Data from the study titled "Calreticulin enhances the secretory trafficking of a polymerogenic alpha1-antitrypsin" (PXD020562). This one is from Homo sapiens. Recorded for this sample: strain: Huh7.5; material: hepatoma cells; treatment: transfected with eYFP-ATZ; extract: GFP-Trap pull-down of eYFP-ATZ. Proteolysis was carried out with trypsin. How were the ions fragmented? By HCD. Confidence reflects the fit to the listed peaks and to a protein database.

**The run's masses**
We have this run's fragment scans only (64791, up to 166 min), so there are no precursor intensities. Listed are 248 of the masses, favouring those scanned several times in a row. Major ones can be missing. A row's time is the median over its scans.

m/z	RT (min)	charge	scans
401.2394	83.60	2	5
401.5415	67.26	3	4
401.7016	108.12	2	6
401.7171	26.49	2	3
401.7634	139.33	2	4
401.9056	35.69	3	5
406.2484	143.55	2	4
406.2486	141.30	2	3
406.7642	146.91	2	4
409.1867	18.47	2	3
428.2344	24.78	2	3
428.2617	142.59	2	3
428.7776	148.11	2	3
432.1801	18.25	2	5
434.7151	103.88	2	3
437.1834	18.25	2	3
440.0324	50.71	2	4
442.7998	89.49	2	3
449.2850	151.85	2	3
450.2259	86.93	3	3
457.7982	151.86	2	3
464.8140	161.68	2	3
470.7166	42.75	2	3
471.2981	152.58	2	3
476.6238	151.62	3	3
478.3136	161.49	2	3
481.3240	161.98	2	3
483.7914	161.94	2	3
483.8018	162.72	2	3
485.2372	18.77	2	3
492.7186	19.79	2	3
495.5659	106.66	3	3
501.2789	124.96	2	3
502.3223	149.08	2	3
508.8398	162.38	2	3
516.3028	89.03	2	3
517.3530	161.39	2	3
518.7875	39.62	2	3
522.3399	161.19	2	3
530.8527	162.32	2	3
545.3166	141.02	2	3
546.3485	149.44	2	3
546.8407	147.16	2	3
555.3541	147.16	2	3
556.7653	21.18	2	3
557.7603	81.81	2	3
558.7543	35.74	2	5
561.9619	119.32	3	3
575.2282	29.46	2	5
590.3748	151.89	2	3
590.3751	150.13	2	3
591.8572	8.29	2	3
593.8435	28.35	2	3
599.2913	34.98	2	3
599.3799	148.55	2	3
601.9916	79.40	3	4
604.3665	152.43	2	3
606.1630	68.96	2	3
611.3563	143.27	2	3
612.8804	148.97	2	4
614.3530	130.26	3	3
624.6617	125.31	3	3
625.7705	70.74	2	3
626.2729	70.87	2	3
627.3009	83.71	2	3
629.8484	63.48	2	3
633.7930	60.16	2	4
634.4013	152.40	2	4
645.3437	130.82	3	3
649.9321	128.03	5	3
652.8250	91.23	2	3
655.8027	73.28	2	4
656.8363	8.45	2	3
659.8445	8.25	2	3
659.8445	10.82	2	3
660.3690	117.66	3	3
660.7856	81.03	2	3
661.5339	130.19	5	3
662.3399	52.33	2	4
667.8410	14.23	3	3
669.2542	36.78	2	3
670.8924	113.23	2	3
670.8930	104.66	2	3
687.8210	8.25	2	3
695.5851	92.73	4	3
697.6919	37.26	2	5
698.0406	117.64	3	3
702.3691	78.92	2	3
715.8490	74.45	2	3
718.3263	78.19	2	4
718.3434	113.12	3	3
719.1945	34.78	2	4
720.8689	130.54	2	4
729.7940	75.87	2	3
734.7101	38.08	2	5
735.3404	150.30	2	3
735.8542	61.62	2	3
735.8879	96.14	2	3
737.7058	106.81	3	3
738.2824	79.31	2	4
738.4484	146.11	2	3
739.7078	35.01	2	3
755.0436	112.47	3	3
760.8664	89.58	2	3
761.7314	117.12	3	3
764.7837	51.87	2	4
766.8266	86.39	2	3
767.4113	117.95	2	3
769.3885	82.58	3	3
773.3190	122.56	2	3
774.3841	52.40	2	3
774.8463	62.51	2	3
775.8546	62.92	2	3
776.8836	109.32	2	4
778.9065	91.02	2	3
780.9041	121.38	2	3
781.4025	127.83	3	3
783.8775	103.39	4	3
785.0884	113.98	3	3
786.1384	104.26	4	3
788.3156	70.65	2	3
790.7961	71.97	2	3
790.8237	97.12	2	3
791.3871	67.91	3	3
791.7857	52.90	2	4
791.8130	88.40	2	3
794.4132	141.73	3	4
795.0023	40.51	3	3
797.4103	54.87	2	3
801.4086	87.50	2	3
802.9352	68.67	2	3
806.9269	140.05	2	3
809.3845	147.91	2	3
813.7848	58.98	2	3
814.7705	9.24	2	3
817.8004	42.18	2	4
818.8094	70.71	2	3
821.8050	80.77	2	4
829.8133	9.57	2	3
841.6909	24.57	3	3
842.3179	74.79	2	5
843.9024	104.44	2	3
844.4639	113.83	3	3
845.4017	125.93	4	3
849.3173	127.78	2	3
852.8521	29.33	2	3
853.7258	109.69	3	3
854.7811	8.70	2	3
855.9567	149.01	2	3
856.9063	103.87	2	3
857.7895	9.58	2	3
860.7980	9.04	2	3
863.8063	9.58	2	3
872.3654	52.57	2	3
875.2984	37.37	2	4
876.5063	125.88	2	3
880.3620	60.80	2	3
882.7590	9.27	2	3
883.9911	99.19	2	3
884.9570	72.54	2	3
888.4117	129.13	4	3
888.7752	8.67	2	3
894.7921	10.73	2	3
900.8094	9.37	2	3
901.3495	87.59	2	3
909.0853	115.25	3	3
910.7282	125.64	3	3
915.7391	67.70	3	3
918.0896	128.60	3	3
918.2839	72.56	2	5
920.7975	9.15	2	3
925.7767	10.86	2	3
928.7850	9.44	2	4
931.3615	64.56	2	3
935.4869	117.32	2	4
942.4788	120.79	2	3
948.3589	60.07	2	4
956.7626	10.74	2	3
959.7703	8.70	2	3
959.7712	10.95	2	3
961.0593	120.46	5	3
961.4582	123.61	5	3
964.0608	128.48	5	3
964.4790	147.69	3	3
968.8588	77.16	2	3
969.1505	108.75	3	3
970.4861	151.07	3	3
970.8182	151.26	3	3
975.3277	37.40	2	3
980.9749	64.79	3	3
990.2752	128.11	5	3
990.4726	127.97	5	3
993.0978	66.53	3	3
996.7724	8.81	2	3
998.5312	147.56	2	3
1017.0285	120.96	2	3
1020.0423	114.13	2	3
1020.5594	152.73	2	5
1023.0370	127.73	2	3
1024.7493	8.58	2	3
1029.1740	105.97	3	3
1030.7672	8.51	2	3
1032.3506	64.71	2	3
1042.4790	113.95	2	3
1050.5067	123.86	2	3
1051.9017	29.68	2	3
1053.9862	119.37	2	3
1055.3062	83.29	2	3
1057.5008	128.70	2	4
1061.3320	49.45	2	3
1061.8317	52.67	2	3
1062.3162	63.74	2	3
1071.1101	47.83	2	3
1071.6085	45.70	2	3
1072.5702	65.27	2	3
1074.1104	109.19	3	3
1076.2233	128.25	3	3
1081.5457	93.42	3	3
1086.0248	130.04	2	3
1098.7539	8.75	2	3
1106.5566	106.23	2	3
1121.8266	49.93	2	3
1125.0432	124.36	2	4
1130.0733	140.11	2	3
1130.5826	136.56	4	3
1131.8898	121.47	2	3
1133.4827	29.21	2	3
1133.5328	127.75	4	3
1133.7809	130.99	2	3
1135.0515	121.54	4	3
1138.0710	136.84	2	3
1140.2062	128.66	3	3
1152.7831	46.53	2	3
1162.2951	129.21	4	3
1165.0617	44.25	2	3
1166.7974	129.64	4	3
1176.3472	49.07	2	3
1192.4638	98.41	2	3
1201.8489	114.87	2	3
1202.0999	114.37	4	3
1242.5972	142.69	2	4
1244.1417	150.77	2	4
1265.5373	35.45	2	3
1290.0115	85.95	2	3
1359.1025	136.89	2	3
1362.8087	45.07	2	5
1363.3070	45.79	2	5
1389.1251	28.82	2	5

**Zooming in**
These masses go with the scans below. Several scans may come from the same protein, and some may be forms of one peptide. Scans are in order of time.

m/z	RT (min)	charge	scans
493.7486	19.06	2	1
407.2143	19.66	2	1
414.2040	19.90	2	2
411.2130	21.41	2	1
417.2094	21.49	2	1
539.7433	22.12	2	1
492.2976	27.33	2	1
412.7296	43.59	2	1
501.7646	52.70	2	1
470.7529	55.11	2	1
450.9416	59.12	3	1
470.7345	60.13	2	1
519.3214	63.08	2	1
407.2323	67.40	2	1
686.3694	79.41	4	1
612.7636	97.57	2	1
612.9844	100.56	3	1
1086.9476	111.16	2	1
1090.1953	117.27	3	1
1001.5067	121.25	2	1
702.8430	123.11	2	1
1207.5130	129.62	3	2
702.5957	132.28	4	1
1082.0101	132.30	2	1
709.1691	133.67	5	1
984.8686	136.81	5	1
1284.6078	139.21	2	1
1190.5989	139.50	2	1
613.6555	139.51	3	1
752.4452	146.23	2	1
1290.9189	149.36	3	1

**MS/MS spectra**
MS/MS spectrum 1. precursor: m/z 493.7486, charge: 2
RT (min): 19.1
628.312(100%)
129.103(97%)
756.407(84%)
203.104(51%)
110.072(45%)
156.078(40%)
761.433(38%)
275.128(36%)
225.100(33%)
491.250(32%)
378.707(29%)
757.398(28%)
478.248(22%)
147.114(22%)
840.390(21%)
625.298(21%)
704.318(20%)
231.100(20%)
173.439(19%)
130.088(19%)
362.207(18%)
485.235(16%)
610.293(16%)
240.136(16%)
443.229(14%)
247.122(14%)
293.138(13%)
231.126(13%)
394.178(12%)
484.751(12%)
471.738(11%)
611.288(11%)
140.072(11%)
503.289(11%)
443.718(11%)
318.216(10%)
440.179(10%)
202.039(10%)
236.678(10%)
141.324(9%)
Labelled peaks:
* 110.072 = immonium H
* 129.103 = y1-H2O
* 130.088 = y1-NH3
* 147.114 = y1
* 203.104 = a2
* 231.100 = b2
* 362.207 = y3
* 378.707 = y6²⁺
* 443.229 = y7²⁺
* 478.248 = b4-H2O
* 484.751 = parent-H2O²⁺
* 485.235 = parent-NH3²⁺
* 491.250 = y4
* 610.293 = y5-H2O
* 611.288 = y5-NH3
* 625.298 = b5
* 628.312 = y5
* 756.407 = y6
* 840.390 = b7
First choice: TEKHESQK - 0.99
From: Src substrate cortactin (CTTN, Q14247)

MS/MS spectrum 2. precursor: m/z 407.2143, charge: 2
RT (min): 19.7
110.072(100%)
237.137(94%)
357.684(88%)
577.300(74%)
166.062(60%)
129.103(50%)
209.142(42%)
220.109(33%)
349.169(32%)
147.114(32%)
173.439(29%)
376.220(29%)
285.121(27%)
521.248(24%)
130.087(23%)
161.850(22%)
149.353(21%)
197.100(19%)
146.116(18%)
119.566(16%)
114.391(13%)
Labelled peaks:
* 110.072 = immonium H
* 129.103 = y1-H2O
* 130.087 = y1-NH3
* 147.114 = y1
* 209.142 = a2
* 237.137 = b2
* 349.169 = y6-NH3²⁺
* 357.684 = y6²⁺
* 376.220 = y3
* 521.248 = b5-H2O
* 577.300 = y5
First choice: VHNSTQK - 0.95
From: Ubiquitin-conjugating enzyme E2 T (UBE2T, Q9NPD8)

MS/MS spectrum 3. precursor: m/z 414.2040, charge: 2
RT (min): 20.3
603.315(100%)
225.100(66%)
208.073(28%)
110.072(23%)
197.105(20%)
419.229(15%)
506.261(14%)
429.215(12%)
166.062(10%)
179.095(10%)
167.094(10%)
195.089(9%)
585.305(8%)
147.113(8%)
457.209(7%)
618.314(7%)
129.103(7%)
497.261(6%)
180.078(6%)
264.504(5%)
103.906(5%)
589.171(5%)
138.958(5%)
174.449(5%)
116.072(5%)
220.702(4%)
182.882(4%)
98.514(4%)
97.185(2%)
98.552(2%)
Labelled peaks:
* 110.072 = immonium H
* 129.103 = y1-H2O
* 147.113 = y1
* 197.105 = a2
* 225.100 = b2
* 419.229 = y5
* 457.209 = internal PSGSGA
* 506.261 = y6
* 585.305 = y7-H2O
* 603.315 = y7
First choice: SHPSGSGAK - 0.99
From: Shootin-1 (SHTN1, A0MZ66)

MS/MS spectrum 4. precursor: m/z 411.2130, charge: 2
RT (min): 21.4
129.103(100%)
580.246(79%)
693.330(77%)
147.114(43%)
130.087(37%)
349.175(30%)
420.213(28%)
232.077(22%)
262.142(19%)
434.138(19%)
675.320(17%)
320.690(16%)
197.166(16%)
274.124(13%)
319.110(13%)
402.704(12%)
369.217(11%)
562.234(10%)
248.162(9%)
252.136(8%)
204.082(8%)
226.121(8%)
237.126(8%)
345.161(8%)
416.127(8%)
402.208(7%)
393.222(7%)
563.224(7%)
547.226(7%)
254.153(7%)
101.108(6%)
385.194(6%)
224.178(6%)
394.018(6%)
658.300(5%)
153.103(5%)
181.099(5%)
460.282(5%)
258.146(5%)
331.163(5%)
Labelled peaks:
* 101.108 = a1
* 129.103 = y1-H2O
* 130.087 = y1-NH3
* 147.114 = y1
* 204.082 = internal C[Carbamidomethyl]A-CO
* 224.178 = b2-H2O
* 232.077 = internal C[Carbamidomethyl]A
* 262.142 = y2
* 274.124 = internal LC[Carbamidomethyl]
* 319.110 = internal C[Carbamidomethyl]AS
* 331.163 = y3-H2O
* 345.161 = internal LC[Carbamidomethyl]A
* 349.175 = y3
* 385.194 = b3-NH3
* 402.208 = parent-H2O²⁺
* 402.704 = parent-NH3²⁺
* 420.213 = y4
* 434.138 = internal C[Carbamidomethyl]ASD
* 562.234 = y5-H2O
* 563.224 = y5-NH3
* 580.246 = y5
* 675.320 = b6
* 693.330 = y6
First choice: KLC[Carbamidomethyl]ASDK - 0.99
From: Unconventional myosin-Id (MYO1D, O94832)

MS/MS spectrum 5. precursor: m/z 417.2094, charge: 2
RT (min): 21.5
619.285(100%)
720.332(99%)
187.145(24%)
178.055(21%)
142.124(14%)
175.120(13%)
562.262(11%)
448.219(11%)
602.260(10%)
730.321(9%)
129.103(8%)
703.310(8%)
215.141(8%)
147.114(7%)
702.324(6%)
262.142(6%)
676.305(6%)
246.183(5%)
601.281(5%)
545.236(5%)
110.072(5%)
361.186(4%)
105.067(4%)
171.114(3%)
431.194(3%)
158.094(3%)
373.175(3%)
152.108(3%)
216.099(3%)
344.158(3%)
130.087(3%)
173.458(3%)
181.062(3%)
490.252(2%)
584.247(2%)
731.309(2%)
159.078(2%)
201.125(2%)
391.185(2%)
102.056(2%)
Labelled peaks:
* 102.056 = immonium E
* 158.094 = y1-NH3
* 159.078 = internal TG
* 175.120 = y1
* 187.145 = a2
* 215.141 = b2
* 216.099 = y4-NH3²⁺
* 344.158 = y3-NH3
* 361.186 = y3
* 431.194 = y4-NH3
* 448.219 = y4
* 545.236 = y5-NH3
* 562.262 = y5
* 602.260 = y6-NH3
* 619.285 = y6
* 702.324 = y7-H2O
* 703.310 = y7-NH3
* 720.332 = y7
First choice: ITGNSGER - 0.99
From: Copper chaperone for superoxide dismutase (CCS, O14618)

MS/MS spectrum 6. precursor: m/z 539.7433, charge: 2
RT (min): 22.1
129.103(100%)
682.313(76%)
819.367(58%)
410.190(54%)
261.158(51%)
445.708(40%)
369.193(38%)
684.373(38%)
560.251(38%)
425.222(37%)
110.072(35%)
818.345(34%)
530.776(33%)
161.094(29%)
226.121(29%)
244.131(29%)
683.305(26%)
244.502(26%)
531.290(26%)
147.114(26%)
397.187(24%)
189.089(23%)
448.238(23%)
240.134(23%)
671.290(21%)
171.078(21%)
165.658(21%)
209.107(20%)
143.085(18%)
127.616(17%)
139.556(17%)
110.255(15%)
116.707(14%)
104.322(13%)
Labelled peaks:
* 110.072 = immonium H
* 129.103 = y1-H2O
* 147.114 = y1
* 161.094 = a2
* 171.078 = b2-H2O
* 189.089 = b2
* 209.107 = internal AH
* 244.131 = y2-NH3
* 261.158 = y2
* 369.193 = a4
* 397.187 = b4
* 410.190 = y6²⁺
* 445.708 = y7²⁺
* 560.251 = b5
* 671.290 = b6-H2O
* 682.313 = y5
* 818.345 = b7
* 819.367 = y6
First choice: TSAHYEENK - 0.99
From: Cytoplasmic FMR1-interacting protein 1 (CYFIP1, Q7L576) (or a close relative)

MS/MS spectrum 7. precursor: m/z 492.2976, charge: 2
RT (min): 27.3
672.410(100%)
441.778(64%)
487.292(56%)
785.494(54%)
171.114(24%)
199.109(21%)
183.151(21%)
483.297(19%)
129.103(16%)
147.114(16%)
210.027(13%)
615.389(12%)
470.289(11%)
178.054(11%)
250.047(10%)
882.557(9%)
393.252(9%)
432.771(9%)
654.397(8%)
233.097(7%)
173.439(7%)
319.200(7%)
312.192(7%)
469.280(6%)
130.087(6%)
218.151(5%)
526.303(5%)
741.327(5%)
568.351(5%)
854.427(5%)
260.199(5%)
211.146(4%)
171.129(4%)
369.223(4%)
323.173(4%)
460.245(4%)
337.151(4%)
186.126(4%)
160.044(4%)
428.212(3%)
Labelled peaks:
* 129.103 = y1-H2O
* 130.087 = y1-NH3
* 147.114 = y1
* 171.114 = a2
* 183.151 = internal PI-CO
* 186.126 = internal GK
* 199.109 = b2
* 211.146 = internal PI
* 218.151 = y2
* 312.192 = b3
* 319.200 = y3
* 393.252 = y8²⁺
* 432.771 = y9-H2O²⁺
* 441.778 = y9²⁺
* 469.280 = y5-H2O
* 483.297 = parent-H2O²⁺
* 487.292 = y5
* 615.389 = y6
* 654.397 = y7-H2O
* 672.410 = y7
* 785.494 = y8
First choice: TPIGKPATAK - 0.99
From: Dihydroxyacetone phosphate acyltransferase (GNPAT, O15228)

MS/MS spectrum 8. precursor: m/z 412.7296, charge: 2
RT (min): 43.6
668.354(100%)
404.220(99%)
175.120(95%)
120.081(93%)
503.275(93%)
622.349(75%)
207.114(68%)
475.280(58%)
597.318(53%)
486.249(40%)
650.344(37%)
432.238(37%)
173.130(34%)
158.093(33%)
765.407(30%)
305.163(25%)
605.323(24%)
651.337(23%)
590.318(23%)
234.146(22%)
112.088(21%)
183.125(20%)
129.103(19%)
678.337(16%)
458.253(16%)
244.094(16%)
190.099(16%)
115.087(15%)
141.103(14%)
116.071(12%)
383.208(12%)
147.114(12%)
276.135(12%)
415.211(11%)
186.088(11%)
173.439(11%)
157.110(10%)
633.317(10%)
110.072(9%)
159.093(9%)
Labelled peaks:
* 112.088 = immonium R-NH3
* 120.081 = immonium F
* 157.110 = y1-H2O
* 158.093 = y1-NH3
* 175.120 = y1
* 276.135 = internal AGF
* 305.163 = y2-NH3
* 404.220 = parent-NH3²⁺
* 415.211 = b4-NH3
* 432.238 = b4
* 475.280 = a5
* 486.249 = b5-NH3
* 503.275 = b5
* 597.318 = y5
* 622.349 = a6
* 633.317 = b6-NH3
* 650.344 = b6
* 668.354 = y6
First choice: RAGFAFR - 0.99
From: Unconventional myosin-Id (MYO1D, O94832)

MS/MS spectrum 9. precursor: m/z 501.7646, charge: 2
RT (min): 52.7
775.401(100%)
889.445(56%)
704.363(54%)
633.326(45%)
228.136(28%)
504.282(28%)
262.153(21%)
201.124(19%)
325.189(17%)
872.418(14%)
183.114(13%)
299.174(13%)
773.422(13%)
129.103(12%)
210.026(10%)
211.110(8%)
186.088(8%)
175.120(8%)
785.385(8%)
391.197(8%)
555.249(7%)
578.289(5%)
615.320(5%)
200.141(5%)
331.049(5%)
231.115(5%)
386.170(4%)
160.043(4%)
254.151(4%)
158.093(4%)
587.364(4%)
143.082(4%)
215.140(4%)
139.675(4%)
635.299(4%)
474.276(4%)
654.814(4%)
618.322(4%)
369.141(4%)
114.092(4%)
Labelled peaks:
* 143.082 = internal AA
* 158.093 = y1-NH3
* 175.120 = y1
* 186.088 = internal NA
* 200.141 = a2
* 211.110 = b2-NH3
* 228.136 = b2
* 262.153 = y2
* 299.174 = b3
* 386.170 = internal NAAE
* 391.197 = y3
* 504.282 = y4
* 615.320 = y5-H2O
* 633.326 = y5
* 704.363 = y6
* 775.401 = y7
* 872.418 = y8-NH3
* 889.445 = y8
First choice: INAAEIESR - 0.99
From: Tyrosine-protein phosphatase non-receptor type 11 (PTPN11, Q06124)

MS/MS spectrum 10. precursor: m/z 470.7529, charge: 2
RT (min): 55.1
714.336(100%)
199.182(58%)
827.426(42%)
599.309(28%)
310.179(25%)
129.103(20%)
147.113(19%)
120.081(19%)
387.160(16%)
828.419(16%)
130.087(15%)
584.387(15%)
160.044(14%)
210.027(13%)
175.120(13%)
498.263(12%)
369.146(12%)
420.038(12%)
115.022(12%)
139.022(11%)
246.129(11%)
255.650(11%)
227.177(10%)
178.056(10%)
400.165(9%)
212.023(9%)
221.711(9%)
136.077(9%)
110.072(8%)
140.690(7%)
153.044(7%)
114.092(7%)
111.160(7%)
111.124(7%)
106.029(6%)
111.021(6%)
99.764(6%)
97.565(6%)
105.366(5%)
Labelled peaks:
* 129.103 = y1-H2O
* 130.087 = y1-NH3
* 136.077 = immonium Y
* 147.113 = y1
* 199.182 = a2
* 227.177 = b2
* 310.179 = y2
* 498.263 = y4
* 599.309 = y5
* 714.336 = y6
* 827.426 = y7
First choice: LLDTSTYK - 0.99
From: Phosphomevalonate kinase (PMVK, Q15126)

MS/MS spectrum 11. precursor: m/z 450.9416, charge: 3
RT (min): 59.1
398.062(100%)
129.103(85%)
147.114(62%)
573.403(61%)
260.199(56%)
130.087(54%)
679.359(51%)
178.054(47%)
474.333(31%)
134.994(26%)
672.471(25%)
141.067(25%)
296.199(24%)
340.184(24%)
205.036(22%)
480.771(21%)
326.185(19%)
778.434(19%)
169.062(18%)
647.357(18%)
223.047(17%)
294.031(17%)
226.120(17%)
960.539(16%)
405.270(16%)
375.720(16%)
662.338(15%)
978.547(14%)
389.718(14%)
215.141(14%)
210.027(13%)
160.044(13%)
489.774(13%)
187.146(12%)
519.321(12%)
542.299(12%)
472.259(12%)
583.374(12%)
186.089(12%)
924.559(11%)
Labelled peaks:
* 129.103 = y1-H2O
* 130.087 = y1-NH3
* 147.114 = y1
* 169.062 = b2-NH3
* 186.089 = b2
* 187.146 = y3²⁺
* 215.141 = internal TI
* 260.199 = y2
* 340.184 = b6²⁺
* 389.718 = b7²⁺
* 405.270 = y7²⁺
* 474.333 = y4
* 480.771 = b9-H2O²⁺
* 489.774 = b9²⁺
* 519.321 = y9²⁺
* 542.299 = b5
* 573.403 = y5
* 583.374 = y10²⁺
* 672.471 = y6
* 679.359 = b6
* 778.434 = b7
* 924.559 = y8
* 960.539 = b9-H2O
* 978.547 = b9
First choice: ANKLDHVVTIIK - 0.99
From: Protein arginine N-methyltransferase 1 (PRMT1, Q99873)

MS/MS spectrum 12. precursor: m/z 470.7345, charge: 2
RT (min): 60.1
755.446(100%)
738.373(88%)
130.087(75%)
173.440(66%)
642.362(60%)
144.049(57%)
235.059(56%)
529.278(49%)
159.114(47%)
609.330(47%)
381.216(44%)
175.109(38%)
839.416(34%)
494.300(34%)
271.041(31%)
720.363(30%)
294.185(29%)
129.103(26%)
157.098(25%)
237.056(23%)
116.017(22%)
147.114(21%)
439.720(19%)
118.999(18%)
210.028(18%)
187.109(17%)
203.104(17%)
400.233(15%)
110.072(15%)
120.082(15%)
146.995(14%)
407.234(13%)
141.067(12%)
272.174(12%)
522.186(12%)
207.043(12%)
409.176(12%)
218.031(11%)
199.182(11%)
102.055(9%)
Labelled peaks:
* 102.055 = immonium E
* 120.082 = immonium F
* 129.103 = y1-H2O
* 130.087 = y1-NH3
* 147.114 = y1
* 175.109 = a2
* 203.104 = b2
* 294.185 = y2
* 381.216 = y3
* 494.300 = y4
* 609.330 = y5
* 720.363 = y6-H2O
* 738.373 = y6
* 839.416 = y7
First choice: TTEDLSFK - 0.99
From: Tyrosine-protein kinase Yes (YES1, P07947)

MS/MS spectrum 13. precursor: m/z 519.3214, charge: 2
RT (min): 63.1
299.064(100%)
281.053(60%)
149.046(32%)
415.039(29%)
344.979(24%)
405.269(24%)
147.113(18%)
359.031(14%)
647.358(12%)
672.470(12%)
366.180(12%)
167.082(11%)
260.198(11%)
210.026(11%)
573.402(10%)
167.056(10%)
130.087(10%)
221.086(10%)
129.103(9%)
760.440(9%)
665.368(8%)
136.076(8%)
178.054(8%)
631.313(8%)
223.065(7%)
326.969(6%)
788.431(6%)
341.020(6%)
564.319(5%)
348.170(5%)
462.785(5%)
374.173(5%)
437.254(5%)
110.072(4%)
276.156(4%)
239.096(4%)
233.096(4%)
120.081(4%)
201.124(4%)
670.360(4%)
Relative to scan 11, this peptide measures about 313.17 Da lighter. The peaks in common include that scan's y1, y2, y5, y6 and y7²⁺. Shifted by that mass: that scan's b6 to 366.180 (b3 here), b9 to 665.368 (b6 here).
Labelled peaks:
* 110.072 = immonium H
* 129.103 = y1-H2O
* 130.087 = y1-NH3
* 147.113 = y1
* 201.124 = a2
* 260.198 = y2
* 348.170 = b3-H2O
* 366.180 = b3
* 405.269 = y7²⁺
* 437.254 = internal HVVT
* 462.785 = y8²⁺
* 564.319 = b5
* 573.402 = y5
* 647.358 = b6-H2O
* 665.368 = b6
* 672.470 = y6
* 760.440 = b7-H2O
First choice: LDHVVTIIK - 0.99
From: Protein arginine N-methyltransferase 1 (PRMT1, Q99873)

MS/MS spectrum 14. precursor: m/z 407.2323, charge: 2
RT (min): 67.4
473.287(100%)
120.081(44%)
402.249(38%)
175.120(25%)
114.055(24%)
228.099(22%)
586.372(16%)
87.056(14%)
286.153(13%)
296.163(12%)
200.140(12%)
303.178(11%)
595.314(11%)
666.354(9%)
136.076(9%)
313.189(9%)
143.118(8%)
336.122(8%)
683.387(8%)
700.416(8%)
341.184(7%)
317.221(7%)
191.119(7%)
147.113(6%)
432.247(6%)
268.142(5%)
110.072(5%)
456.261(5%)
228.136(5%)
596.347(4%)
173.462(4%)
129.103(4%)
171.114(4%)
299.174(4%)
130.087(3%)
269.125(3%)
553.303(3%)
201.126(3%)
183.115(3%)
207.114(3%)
Labelled peaks:
* 87.056 = immonium N
* 114.055 = b1
* 143.118 = internal AV-CO
* 171.114 = internal AV
* 175.120 = y1
* 200.140 = internal NI-CO
* 228.099 = b2
* 228.136 = internal NI
* 286.153 = y2-NH3
* 299.174 = internal NIA
* 303.178 = y2
* 313.189 = a3
* 341.184 = b3
* 402.249 = y3
* 456.261 = y4-NH3
* 473.287 = y4
* 586.372 = y5
* 683.387 = y6-NH3
* 700.416 = y6
First choice: [Acetyl]-ANIAVQR - 0.99
From: Ubiquitin-conjugating enzyme E2 K (UBE2K, P61086)

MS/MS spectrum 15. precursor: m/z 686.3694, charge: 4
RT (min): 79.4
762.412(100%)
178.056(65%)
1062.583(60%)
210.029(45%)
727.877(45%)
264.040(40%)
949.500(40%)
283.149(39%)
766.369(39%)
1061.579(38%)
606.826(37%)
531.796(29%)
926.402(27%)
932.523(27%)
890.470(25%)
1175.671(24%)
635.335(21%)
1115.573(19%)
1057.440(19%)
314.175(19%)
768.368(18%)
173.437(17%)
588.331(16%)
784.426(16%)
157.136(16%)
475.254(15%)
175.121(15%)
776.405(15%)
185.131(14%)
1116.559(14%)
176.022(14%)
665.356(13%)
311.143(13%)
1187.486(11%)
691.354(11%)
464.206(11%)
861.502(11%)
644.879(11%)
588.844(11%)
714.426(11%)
Labelled peaks:
* 157.136 = internal AL-CO
* 175.121 = y1
* 185.131 = internal AL
* 475.254 = b10²⁺
* 531.796 = b11²⁺
* 606.826 = y10²⁺
* 635.335 = y11²⁺
* 644.879 = b13²⁺
* 665.356 = y5
* 727.877 = y13²⁺
* 762.412 = y6
* 784.426 = y14²⁺
* 890.470 = y7
* 949.500 = b10
* 1062.583 = b11
* 1175.671 = b12
First choice: GALRPGNGPEILLGQGPPQQPPQQHR - 0.90
From: BMP-2-inducible protein kinase (BMP2K, Q9NSY1)

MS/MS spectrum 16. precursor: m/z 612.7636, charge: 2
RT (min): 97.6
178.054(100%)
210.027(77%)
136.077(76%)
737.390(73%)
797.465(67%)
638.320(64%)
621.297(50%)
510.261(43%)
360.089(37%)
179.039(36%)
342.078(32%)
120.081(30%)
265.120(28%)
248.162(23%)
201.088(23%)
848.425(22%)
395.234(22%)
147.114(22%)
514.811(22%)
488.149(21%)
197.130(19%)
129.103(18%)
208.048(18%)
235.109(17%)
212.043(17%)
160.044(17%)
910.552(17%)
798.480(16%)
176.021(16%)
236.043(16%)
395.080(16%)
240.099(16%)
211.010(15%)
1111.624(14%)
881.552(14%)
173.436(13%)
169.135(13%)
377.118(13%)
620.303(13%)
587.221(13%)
Labelled peaks:
* 120.081 = immonium F
* 129.103 = y1-H2O
* 147.114 = y1
* 248.162 = y2
* 342.078 = b3-H2O
* 360.089 = b3
* 395.234 = y3
* 488.149 = b4
* 510.261 = y4
* 587.221 = b5
* 620.303 = y5-H2O
* 621.297 = y5-NH3
* 638.320 = y5
* 737.390 = y6
* 848.425 = y7-NH3
First choice: C[Pyro-carbamidomethyl]SEQVQDFTK - 0.70
From: COX assembly mitochondrial protein homolog (CMC1, Q7Z7K0), if the peptide is right

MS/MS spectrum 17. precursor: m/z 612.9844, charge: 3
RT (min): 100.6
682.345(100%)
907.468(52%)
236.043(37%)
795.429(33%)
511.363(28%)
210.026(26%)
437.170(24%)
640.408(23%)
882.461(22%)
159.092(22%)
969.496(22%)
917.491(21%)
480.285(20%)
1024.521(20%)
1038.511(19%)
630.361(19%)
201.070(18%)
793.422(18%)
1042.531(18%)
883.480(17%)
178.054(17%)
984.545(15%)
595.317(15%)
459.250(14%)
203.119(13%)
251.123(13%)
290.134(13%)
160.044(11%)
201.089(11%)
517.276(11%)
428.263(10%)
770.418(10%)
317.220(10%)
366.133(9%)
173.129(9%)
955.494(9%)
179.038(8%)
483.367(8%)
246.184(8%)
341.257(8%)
Labelled peaks: no assignments
First choice: no peptide assigned

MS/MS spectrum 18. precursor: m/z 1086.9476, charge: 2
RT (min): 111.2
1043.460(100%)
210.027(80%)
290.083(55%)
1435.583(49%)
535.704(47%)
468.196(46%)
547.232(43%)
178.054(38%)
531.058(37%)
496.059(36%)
Labelled peaks:
* 290.083 = b2
* 1043.460 = y8
* 1435.583 = y11
First choice: EC[Carbamidomethyl]LTAYYNDPAFYEEC[Carbamidomethyl]K - 0.60
From: COX assembly mitochondrial protein homolog (CMC1, Q7Z7K0), if the peptide is right

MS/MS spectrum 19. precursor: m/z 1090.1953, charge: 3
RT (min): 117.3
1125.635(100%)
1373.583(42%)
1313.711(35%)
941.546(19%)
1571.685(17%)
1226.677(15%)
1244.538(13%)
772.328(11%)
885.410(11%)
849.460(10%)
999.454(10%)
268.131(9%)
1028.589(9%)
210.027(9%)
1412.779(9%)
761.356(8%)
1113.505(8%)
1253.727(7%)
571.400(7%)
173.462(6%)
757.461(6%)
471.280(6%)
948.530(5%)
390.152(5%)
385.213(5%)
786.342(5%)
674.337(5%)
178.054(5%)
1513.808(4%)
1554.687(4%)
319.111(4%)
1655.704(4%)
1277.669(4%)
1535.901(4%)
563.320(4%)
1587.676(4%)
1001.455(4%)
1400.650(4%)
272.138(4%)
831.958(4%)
Labelled peaks:
* 272.138 = b2
* 385.213 = internal PSTV
* 471.280 = y9²⁺
* 563.320 = y11²⁺
* 571.400 = y5
* 757.461 = y7
* 772.328 = b7
* 786.342 = b15²⁺
* 849.460 = y17²⁺
* 885.410 = b8
* 941.546 = y9
* 999.454 = b9
* 1028.589 = y10
* 1113.505 = b11
* 1125.635 = y11
* 1226.677 = y12
* 1244.538 = b12
* 1313.711 = y13
* 1373.583 = b13
* 1412.779 = y14
* 1571.685 = b15
First choice: RDPSSNDINGGMEPTPSTVSTPSPSADLLGLR - 0.99
From: AP-2 complex subunit alpha-1 (AP2A1, O95782)

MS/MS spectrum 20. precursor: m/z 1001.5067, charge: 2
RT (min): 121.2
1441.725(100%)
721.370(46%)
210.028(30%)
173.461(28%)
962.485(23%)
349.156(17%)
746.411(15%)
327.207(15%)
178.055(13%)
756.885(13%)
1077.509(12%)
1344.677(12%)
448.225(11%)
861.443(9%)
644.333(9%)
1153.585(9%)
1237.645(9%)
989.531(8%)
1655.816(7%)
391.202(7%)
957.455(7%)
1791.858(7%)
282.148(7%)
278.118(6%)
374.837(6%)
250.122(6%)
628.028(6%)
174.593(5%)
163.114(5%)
Labelled peaks:
* 250.122 = internal NY-CO
* 278.118 = internal NY
* 327.207 = b3
* 349.156 = internal NYA
* 391.202 = internal LNY
* 644.333 = y11²⁺
* 721.370 = y13²⁺
* 746.411 = y6
* 756.885 = y14²⁺
* 861.443 = y7
* 962.485 = y8
* 1077.509 = y9
* 1344.677 = y12
* 1441.725 = y13
First choice: VLNYAPGPLDTDMQQLAR - 0.90
From: Sepiapterin reductase (SPR, P35270)

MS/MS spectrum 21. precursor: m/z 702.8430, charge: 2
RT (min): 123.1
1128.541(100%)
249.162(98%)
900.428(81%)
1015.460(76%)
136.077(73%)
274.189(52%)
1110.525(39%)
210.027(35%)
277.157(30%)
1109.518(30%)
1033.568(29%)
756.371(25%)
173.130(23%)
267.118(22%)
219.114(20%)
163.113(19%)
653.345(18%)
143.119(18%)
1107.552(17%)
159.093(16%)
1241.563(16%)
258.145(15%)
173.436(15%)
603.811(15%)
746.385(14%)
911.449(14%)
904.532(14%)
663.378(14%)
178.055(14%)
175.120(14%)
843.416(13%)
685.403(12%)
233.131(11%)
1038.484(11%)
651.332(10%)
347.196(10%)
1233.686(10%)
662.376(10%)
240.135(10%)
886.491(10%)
Labelled peaks:
* 136.077 = immonium Y
* 175.120 = y1
* 249.162 = a2
* 274.189 = y2
* 277.157 = b2
* 756.371 = y6
* 900.428 = y8
* 1015.460 = y9
* 1110.525 = y10-H2O
* 1128.541 = y10
First choice: YILDGSGYFDVR - 0.99
From: Acireductone dioxygenase (ADI1, Q9BV57)

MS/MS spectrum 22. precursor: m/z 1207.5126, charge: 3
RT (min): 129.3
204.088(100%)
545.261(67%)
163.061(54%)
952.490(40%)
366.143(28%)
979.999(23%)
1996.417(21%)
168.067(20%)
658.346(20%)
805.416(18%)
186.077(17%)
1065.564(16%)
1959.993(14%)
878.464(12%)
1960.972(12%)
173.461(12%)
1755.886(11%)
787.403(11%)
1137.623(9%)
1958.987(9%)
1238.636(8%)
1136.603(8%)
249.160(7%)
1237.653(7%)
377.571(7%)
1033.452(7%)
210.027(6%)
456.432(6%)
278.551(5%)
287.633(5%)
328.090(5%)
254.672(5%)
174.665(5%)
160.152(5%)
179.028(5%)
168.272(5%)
Labelled peaks:
* 168.067 = HexNAc-2H2O
* 186.077 = HexNAc-H2O
* 204.088 = HexNAc
* 249.160 = a2
* 366.143 = HexHexNAc
* 545.261 = y5
* 658.346 = y6
* 787.403 = b8-NH3
* 805.416 = y7
* 878.464 = Y0²⁺
* 952.490 = y8
* 979.999 = Y1²⁺
* 1065.564 = y9
* 1136.603 = y10
* 1237.653 = y11
* 1755.886 = Y0
* 1958.987 = Y1
* 1959.993 = Y1 M+1
First choice: YLGN[Glycan:HexNAc2Hex9]ATAIFFLPDEGK - 0.90
From: Alpha-1-antitrypsin (SERPINA1, P01009)

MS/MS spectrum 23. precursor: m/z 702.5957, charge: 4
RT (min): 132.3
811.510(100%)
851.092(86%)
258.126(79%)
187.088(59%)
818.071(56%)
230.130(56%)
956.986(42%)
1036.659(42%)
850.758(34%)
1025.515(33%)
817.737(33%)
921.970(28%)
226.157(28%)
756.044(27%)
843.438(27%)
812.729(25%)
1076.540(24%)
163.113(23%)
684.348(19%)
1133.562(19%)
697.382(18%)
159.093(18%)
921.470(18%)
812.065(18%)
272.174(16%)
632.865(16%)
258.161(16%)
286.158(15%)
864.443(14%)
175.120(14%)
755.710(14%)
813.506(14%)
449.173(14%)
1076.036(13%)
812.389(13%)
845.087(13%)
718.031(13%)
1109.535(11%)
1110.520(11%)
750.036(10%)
Labelled peaks: no assignments
First choice: unassigned

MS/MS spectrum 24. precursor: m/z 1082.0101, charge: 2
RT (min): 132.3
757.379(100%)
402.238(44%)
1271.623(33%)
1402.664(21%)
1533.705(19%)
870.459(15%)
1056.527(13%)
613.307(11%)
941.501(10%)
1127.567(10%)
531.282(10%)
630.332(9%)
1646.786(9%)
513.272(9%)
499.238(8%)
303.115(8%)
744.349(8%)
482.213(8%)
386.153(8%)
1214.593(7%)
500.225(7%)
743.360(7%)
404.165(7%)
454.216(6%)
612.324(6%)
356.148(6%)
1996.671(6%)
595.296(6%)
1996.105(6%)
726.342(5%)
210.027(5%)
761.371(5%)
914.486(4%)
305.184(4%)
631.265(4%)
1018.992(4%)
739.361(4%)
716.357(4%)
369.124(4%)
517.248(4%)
Labelled peaks:
* 303.115 = b3
* 305.184 = y3
* 356.148 = internal PEE
* 386.153 = b4-H2O
* 402.238 = y4
* 404.165 = b4
* 499.238 = b5-H2O
* 500.225 = b5-NH3
* 513.272 = y5-H2O
* 517.248 = b5
* 531.282 = y5
* 612.324 = b6-H2O
* 613.307 = b6-NH3
* 630.332 = b6
* 739.361 = y7-H2O
* 743.360 = b7-H2O
* 744.349 = b7-NH3
* 757.379 = y7
* 761.371 = b7
* 870.459 = y8
* 941.501 = y9
* 1056.527 = y10
* 1127.567 = y11
* 1214.593 = y12
* 1271.623 = y13
* 1402.664 = y14
* 1533.705 = y15
* 1646.786 = y16
First choice: NGMTLLMMGSADALPEEPSAK - 0.99
From: Ubiquitin carboxyl-terminal hydrolase 14 (USP14, P54578)

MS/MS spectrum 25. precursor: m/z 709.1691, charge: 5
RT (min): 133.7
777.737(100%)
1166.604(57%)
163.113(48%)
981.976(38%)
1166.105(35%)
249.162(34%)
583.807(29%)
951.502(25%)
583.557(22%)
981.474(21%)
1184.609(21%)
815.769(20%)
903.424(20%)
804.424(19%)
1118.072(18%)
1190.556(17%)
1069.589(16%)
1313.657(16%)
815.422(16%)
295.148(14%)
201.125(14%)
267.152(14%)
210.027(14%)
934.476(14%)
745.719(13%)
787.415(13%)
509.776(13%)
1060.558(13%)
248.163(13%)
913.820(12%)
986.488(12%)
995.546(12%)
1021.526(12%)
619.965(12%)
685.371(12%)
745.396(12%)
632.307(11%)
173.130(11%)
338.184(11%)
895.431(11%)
Labelled peaks:
* 248.163 = y2
* 249.162 = a2
* 267.152 = internal FF-CO
* 295.148 = internal FF
* 583.807 = y10-H2O²⁺
* 745.396 = y19³⁺
* 777.737 = y20³⁺
* 787.415 = b8-NH3
* 804.424 = b8
* 815.422 = y21³⁺
* 934.476 = b9-NH3
* 951.502 = b9
* 995.546 = y17²⁺
* 1069.589 = y9
* 1166.105 = y20²⁺
* 1166.604 = y10-H2O
* 1184.609 = y10
* 1313.657 = y11
First choice: YLGNATAIFFLPDEGKLQHLEN[Deamidated]ELTHDIITK - 0.85
From: Alpha-1-antitrypsin (SERPINA1, P01009)

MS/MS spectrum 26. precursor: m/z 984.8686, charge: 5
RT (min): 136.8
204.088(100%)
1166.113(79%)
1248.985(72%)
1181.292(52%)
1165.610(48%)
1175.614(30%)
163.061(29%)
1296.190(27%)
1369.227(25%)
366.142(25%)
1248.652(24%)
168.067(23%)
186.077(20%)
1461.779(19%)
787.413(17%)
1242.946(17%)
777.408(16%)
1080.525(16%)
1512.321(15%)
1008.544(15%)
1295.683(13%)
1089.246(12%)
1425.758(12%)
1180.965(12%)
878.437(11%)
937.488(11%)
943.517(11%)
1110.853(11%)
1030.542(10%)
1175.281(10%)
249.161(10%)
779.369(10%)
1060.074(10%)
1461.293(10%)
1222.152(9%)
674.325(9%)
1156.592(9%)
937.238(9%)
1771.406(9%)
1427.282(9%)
Labelled peaks:
* 168.067 = HexNAc-2H2O
* 186.077 = HexNAc-H2O
* 204.088 = HexNAc
* 249.161 = a2
* 366.142 = HexHexNAc
* 674.325 = b7-NH3
* 777.408 = y20³⁺
* 787.413 = b8-NH3
* 1156.592 = y20-H2O²⁺
* 1165.610 = y20²⁺
* 1166.113 = y20²⁺ M+1
* 1180.965 = Y0³⁺
* 1181.292 = Y0³⁺ M+1
* 1222.152 = y21²⁺
* 1248.652 = Y1³⁺
* 1248.985 = Y1³⁺ M+1
* 1295.683 = y22²⁺
* 1296.190 = y22²⁺ M+1
* 1369.227 = y23²⁺
* 1425.758 = y12
* 1461.293 = y25²⁺
First choice: YLGN[Glycan:HexNAc2Hex6]ATAIFFLPDEGKLQHLENELTHDIITK picked at isotope +1 - 0.90
From: Alpha-1-antitrypsin (SERPINA1, P01009)

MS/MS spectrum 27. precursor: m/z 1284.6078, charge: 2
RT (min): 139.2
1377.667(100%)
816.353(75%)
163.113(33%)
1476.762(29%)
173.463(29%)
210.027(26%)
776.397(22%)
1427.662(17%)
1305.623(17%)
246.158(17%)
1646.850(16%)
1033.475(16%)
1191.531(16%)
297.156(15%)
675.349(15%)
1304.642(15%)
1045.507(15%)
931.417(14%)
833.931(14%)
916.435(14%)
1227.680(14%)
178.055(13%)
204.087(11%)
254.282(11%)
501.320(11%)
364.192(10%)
Labelled peaks:
* 675.349 = y6
* 776.397 = y7
* 1191.531 = b11
* 1377.667 = y12
* 1476.762 = y13
* 1646.850 = y15
First choice: SESNEDLFGLVPFDEITGSQQQK - 0.60
From: BMP-2-inducible protein kinase (BMP2K, Q9NSY1), if the peptide is right

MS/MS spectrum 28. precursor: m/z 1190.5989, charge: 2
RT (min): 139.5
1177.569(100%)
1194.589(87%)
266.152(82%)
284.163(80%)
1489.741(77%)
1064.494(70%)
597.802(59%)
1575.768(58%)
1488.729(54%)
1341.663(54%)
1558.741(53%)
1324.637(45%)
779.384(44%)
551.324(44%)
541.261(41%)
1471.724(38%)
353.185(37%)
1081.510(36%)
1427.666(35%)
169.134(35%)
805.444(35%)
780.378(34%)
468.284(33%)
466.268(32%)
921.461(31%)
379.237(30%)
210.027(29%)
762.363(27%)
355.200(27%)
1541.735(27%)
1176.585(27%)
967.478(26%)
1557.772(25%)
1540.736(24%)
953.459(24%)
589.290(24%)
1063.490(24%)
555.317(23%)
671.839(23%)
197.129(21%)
Labelled peaks:
* 169.134 = internal PV-CO
* 197.129 = internal PV
* 266.152 = internal SPV-H2O
* 284.163 = internal SPV
* 468.284 = internal PVSIA
* 589.290 = b11-NH3²⁺
* 597.802 = b11²⁺
* 762.363 = b7-NH3
* 779.384 = b7
* 805.444 = y8
* 921.461 = b17-NH3²⁺
* 967.478 = b9
* 1063.490 = b10-H2O
* 1064.494 = b10-NH3
* 1081.510 = b10
* 1176.585 = b11-H2O
* 1177.569 = b11-NH3
* 1194.589 = b11
* 1324.637 = b12-NH3
* 1341.663 = b12
* 1471.724 = b13-NH3
* 1488.729 = b13
* 1489.741 = b13 M+1
* 1557.772 = b14-H2O
* 1558.741 = b14-NH3
* 1575.768 = b14
First choice: QLAHQSNSTNIFFSPVSIATAF - 0.90
From: Alpha-1-antitrypsin (SERPINA1, P01009)

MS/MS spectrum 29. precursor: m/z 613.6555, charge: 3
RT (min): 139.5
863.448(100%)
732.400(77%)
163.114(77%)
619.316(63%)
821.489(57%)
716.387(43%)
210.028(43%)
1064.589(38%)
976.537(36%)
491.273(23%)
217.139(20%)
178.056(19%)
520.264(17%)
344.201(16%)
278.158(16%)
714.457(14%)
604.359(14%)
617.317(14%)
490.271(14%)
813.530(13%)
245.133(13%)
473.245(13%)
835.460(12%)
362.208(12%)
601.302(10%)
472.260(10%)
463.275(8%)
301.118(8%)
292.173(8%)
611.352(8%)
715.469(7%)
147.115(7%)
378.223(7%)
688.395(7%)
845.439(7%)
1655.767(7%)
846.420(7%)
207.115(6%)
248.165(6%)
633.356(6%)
Labelled peaks:
* 147.115 = y1
* 245.133 = internal PF
* 248.165 = y2
* 344.201 = y3-H2O
* 362.208 = y3
* 472.260 = y4-H2O
* 473.245 = y4-NH3
* 490.271 = y4
* 491.273 = internal PFVF
* 601.302 = y5-H2O
* 604.359 = internal PFVFL
* 617.317 = b5
* 619.316 = y5
* 688.395 = a6
* 716.387 = b6
* 732.400 = y6
* 835.460 = a7
* 845.439 = b7-H2O
* 846.420 = b7-NH3
* 863.448 = b7
* 976.537 = b8
First choice: FN[Ammonia-loss]KPFVFLMIEQNTK - 0.70
From: Alpha-1-antitrypsin (SERPINA1, P01009), if the peptide is right

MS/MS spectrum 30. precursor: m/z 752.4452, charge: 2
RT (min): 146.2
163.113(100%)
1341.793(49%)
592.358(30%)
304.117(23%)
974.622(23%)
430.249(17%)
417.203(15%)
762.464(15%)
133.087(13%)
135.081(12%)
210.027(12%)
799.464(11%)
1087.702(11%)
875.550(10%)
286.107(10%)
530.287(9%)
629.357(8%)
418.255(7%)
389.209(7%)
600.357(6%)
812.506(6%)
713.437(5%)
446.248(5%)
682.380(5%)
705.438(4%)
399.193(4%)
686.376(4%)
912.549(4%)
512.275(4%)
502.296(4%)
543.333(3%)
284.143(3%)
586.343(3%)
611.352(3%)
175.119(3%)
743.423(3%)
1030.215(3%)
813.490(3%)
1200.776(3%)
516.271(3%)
Labelled peaks:
* 389.209 = a4
* 399.193 = b4-H2O
* 417.203 = b4
* 516.271 = b5
* 600.357 = y10-NH3²⁺
* 611.352 = b6-H2O
* 629.357 = b6
* 875.550 = y7
* 1087.702 = y9
First choice: VTSEVLTC[Carbamidomethyl]IKLIK - 0.90
From: ATP-binding cassette sub-family C member 11 (ABCC11, Q96J66)

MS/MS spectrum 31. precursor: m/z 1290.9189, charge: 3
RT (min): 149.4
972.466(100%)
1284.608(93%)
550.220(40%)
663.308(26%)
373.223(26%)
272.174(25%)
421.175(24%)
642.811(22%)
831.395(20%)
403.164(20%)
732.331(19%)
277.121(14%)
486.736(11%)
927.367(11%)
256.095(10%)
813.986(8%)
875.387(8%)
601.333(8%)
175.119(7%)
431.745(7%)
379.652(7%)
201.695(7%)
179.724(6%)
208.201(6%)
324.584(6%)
Labelled peaks:
* 175.119 = y1
* 256.095 = b3-H2O
* 272.174 = y2
* 277.121 = internal FE
* 373.223 = y3
* 403.164 = b4-H2O
* 421.175 = b4
* 486.736 = y8²⁺
* 550.220 = b5
* 601.333 = y5
* 642.811 = y11²⁺
* 663.308 = b6
* 732.331 = b7-H2O
* 831.395 = b8-H2O
* 972.466 = y8
* 1284.608 = y11
First choice: [Acetyl]-SGSFELSVQDLNDLLSDGSGC[Carbamidomethyl]YSLPSQPC[Carbamidomethyl]NEVTPR - 0.90
From: Dual specificity protein phosphatase 3 (DUSP3, P51452)

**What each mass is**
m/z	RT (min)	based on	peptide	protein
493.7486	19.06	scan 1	TEKHESQK	CTTN
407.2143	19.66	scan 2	VHNSTQK	UBE2T
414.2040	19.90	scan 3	SHPSGSGAK	SHTN1
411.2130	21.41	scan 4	KLC[Carbamidomethyl]ASDK	MYO1D
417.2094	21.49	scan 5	ITGNSGER	CCS
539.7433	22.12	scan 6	TSAHYEENK	CYFIP1 (or a close relative)
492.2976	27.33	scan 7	TPIGKPATAK	GNPAT
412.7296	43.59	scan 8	RAGFAFR	MYO1D
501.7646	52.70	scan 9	INAAEIESR	PTPN11
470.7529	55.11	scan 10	LLDTSTYK	PMVK
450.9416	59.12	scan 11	ANKLDHVVTIIK	PRMT1
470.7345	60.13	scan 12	TTEDLSFK	YES1
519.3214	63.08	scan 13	LDHVVTIIK	PRMT1
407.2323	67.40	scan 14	[Acetyl]-ANIAVQR	UBE2K
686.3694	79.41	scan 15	GALRPGNGPEILLGQGPPQQPPQQHR	BMP2K
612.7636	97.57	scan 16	C[Pyro-carbamidomethyl]SEQVQDFTK (uncertain)	CMC1, if the peptide is right
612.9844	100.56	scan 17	no label	-
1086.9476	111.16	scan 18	EC[Carbamidomethyl]LTAYYNDPAFYEEC[Carbamidomethyl]K (uncertain)	CMC1, if the peptide is right
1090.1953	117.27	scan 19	RDPSSNDINGGMEPTPSTVSTPSPSADLLGLR	AP2A1
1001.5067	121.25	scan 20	VLNYAPGPLDTDMQQLAR	SPR
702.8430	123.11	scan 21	YILDGSGYFDVR	ADI1
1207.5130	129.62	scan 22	YLGN[Glycan:HexNAc2Hex9]ATAIFFLPDEGK	SERPINA1
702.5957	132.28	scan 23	no label	-
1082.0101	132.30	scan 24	NGMTLLMMGSADALPEEPSAK	USP14
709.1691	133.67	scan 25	YLGNATAIFFLPDEGKLQHLEN[Deamidated]ELTHDIITK	SERPINA1
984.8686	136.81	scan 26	YLGN[Glycan:HexNAc2Hex6]ATAIFFLPDEGKLQHLENELTHDIITK picked at isotope +1	SERPINA1
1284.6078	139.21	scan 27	SESNEDLFGLVPFDEITGSQQQK (uncertain)	BMP2K, if the peptide is right
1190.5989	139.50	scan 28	QLAHQSNSTNIFFSPVSIATAF	SERPINA1
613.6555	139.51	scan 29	FN[Ammonia-loss]KPFVFLMIEQNTK (uncertain)	SERPINA1, if the peptide is right
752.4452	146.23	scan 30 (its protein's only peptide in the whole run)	VTSEVLTC[Carbamidomethyl]IKLIK	ABCC11 (rests on one peptide)
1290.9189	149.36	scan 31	[Acetyl]-SGSFELSVQDLNDLLSDGSGC[Carbamidomethyl]YSLPSQPC[Carbamidomethyl]NEVTPR	DUSP3

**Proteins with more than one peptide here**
- Scans 4 and 8: 2 peptides of Unconventional myosin-Id (MYO1D, O94832). These scans cover residues 489-495 and 623-629 of its 1006 residues.
- Scans 11 and 13: 2 peptides of Protein arginine N-methyltransferase 1 (PRMT1, Q99873). These scans cover residues 132-143 of its 371 residues.
- Scans 22, 25, 26 and 28: 3 peptides of Alpha-1-antitrypsin (SERPINA1, P01009). These scans cover residues 64-85 and 268-298 of its 418 residues. Scan 29 may belong here too.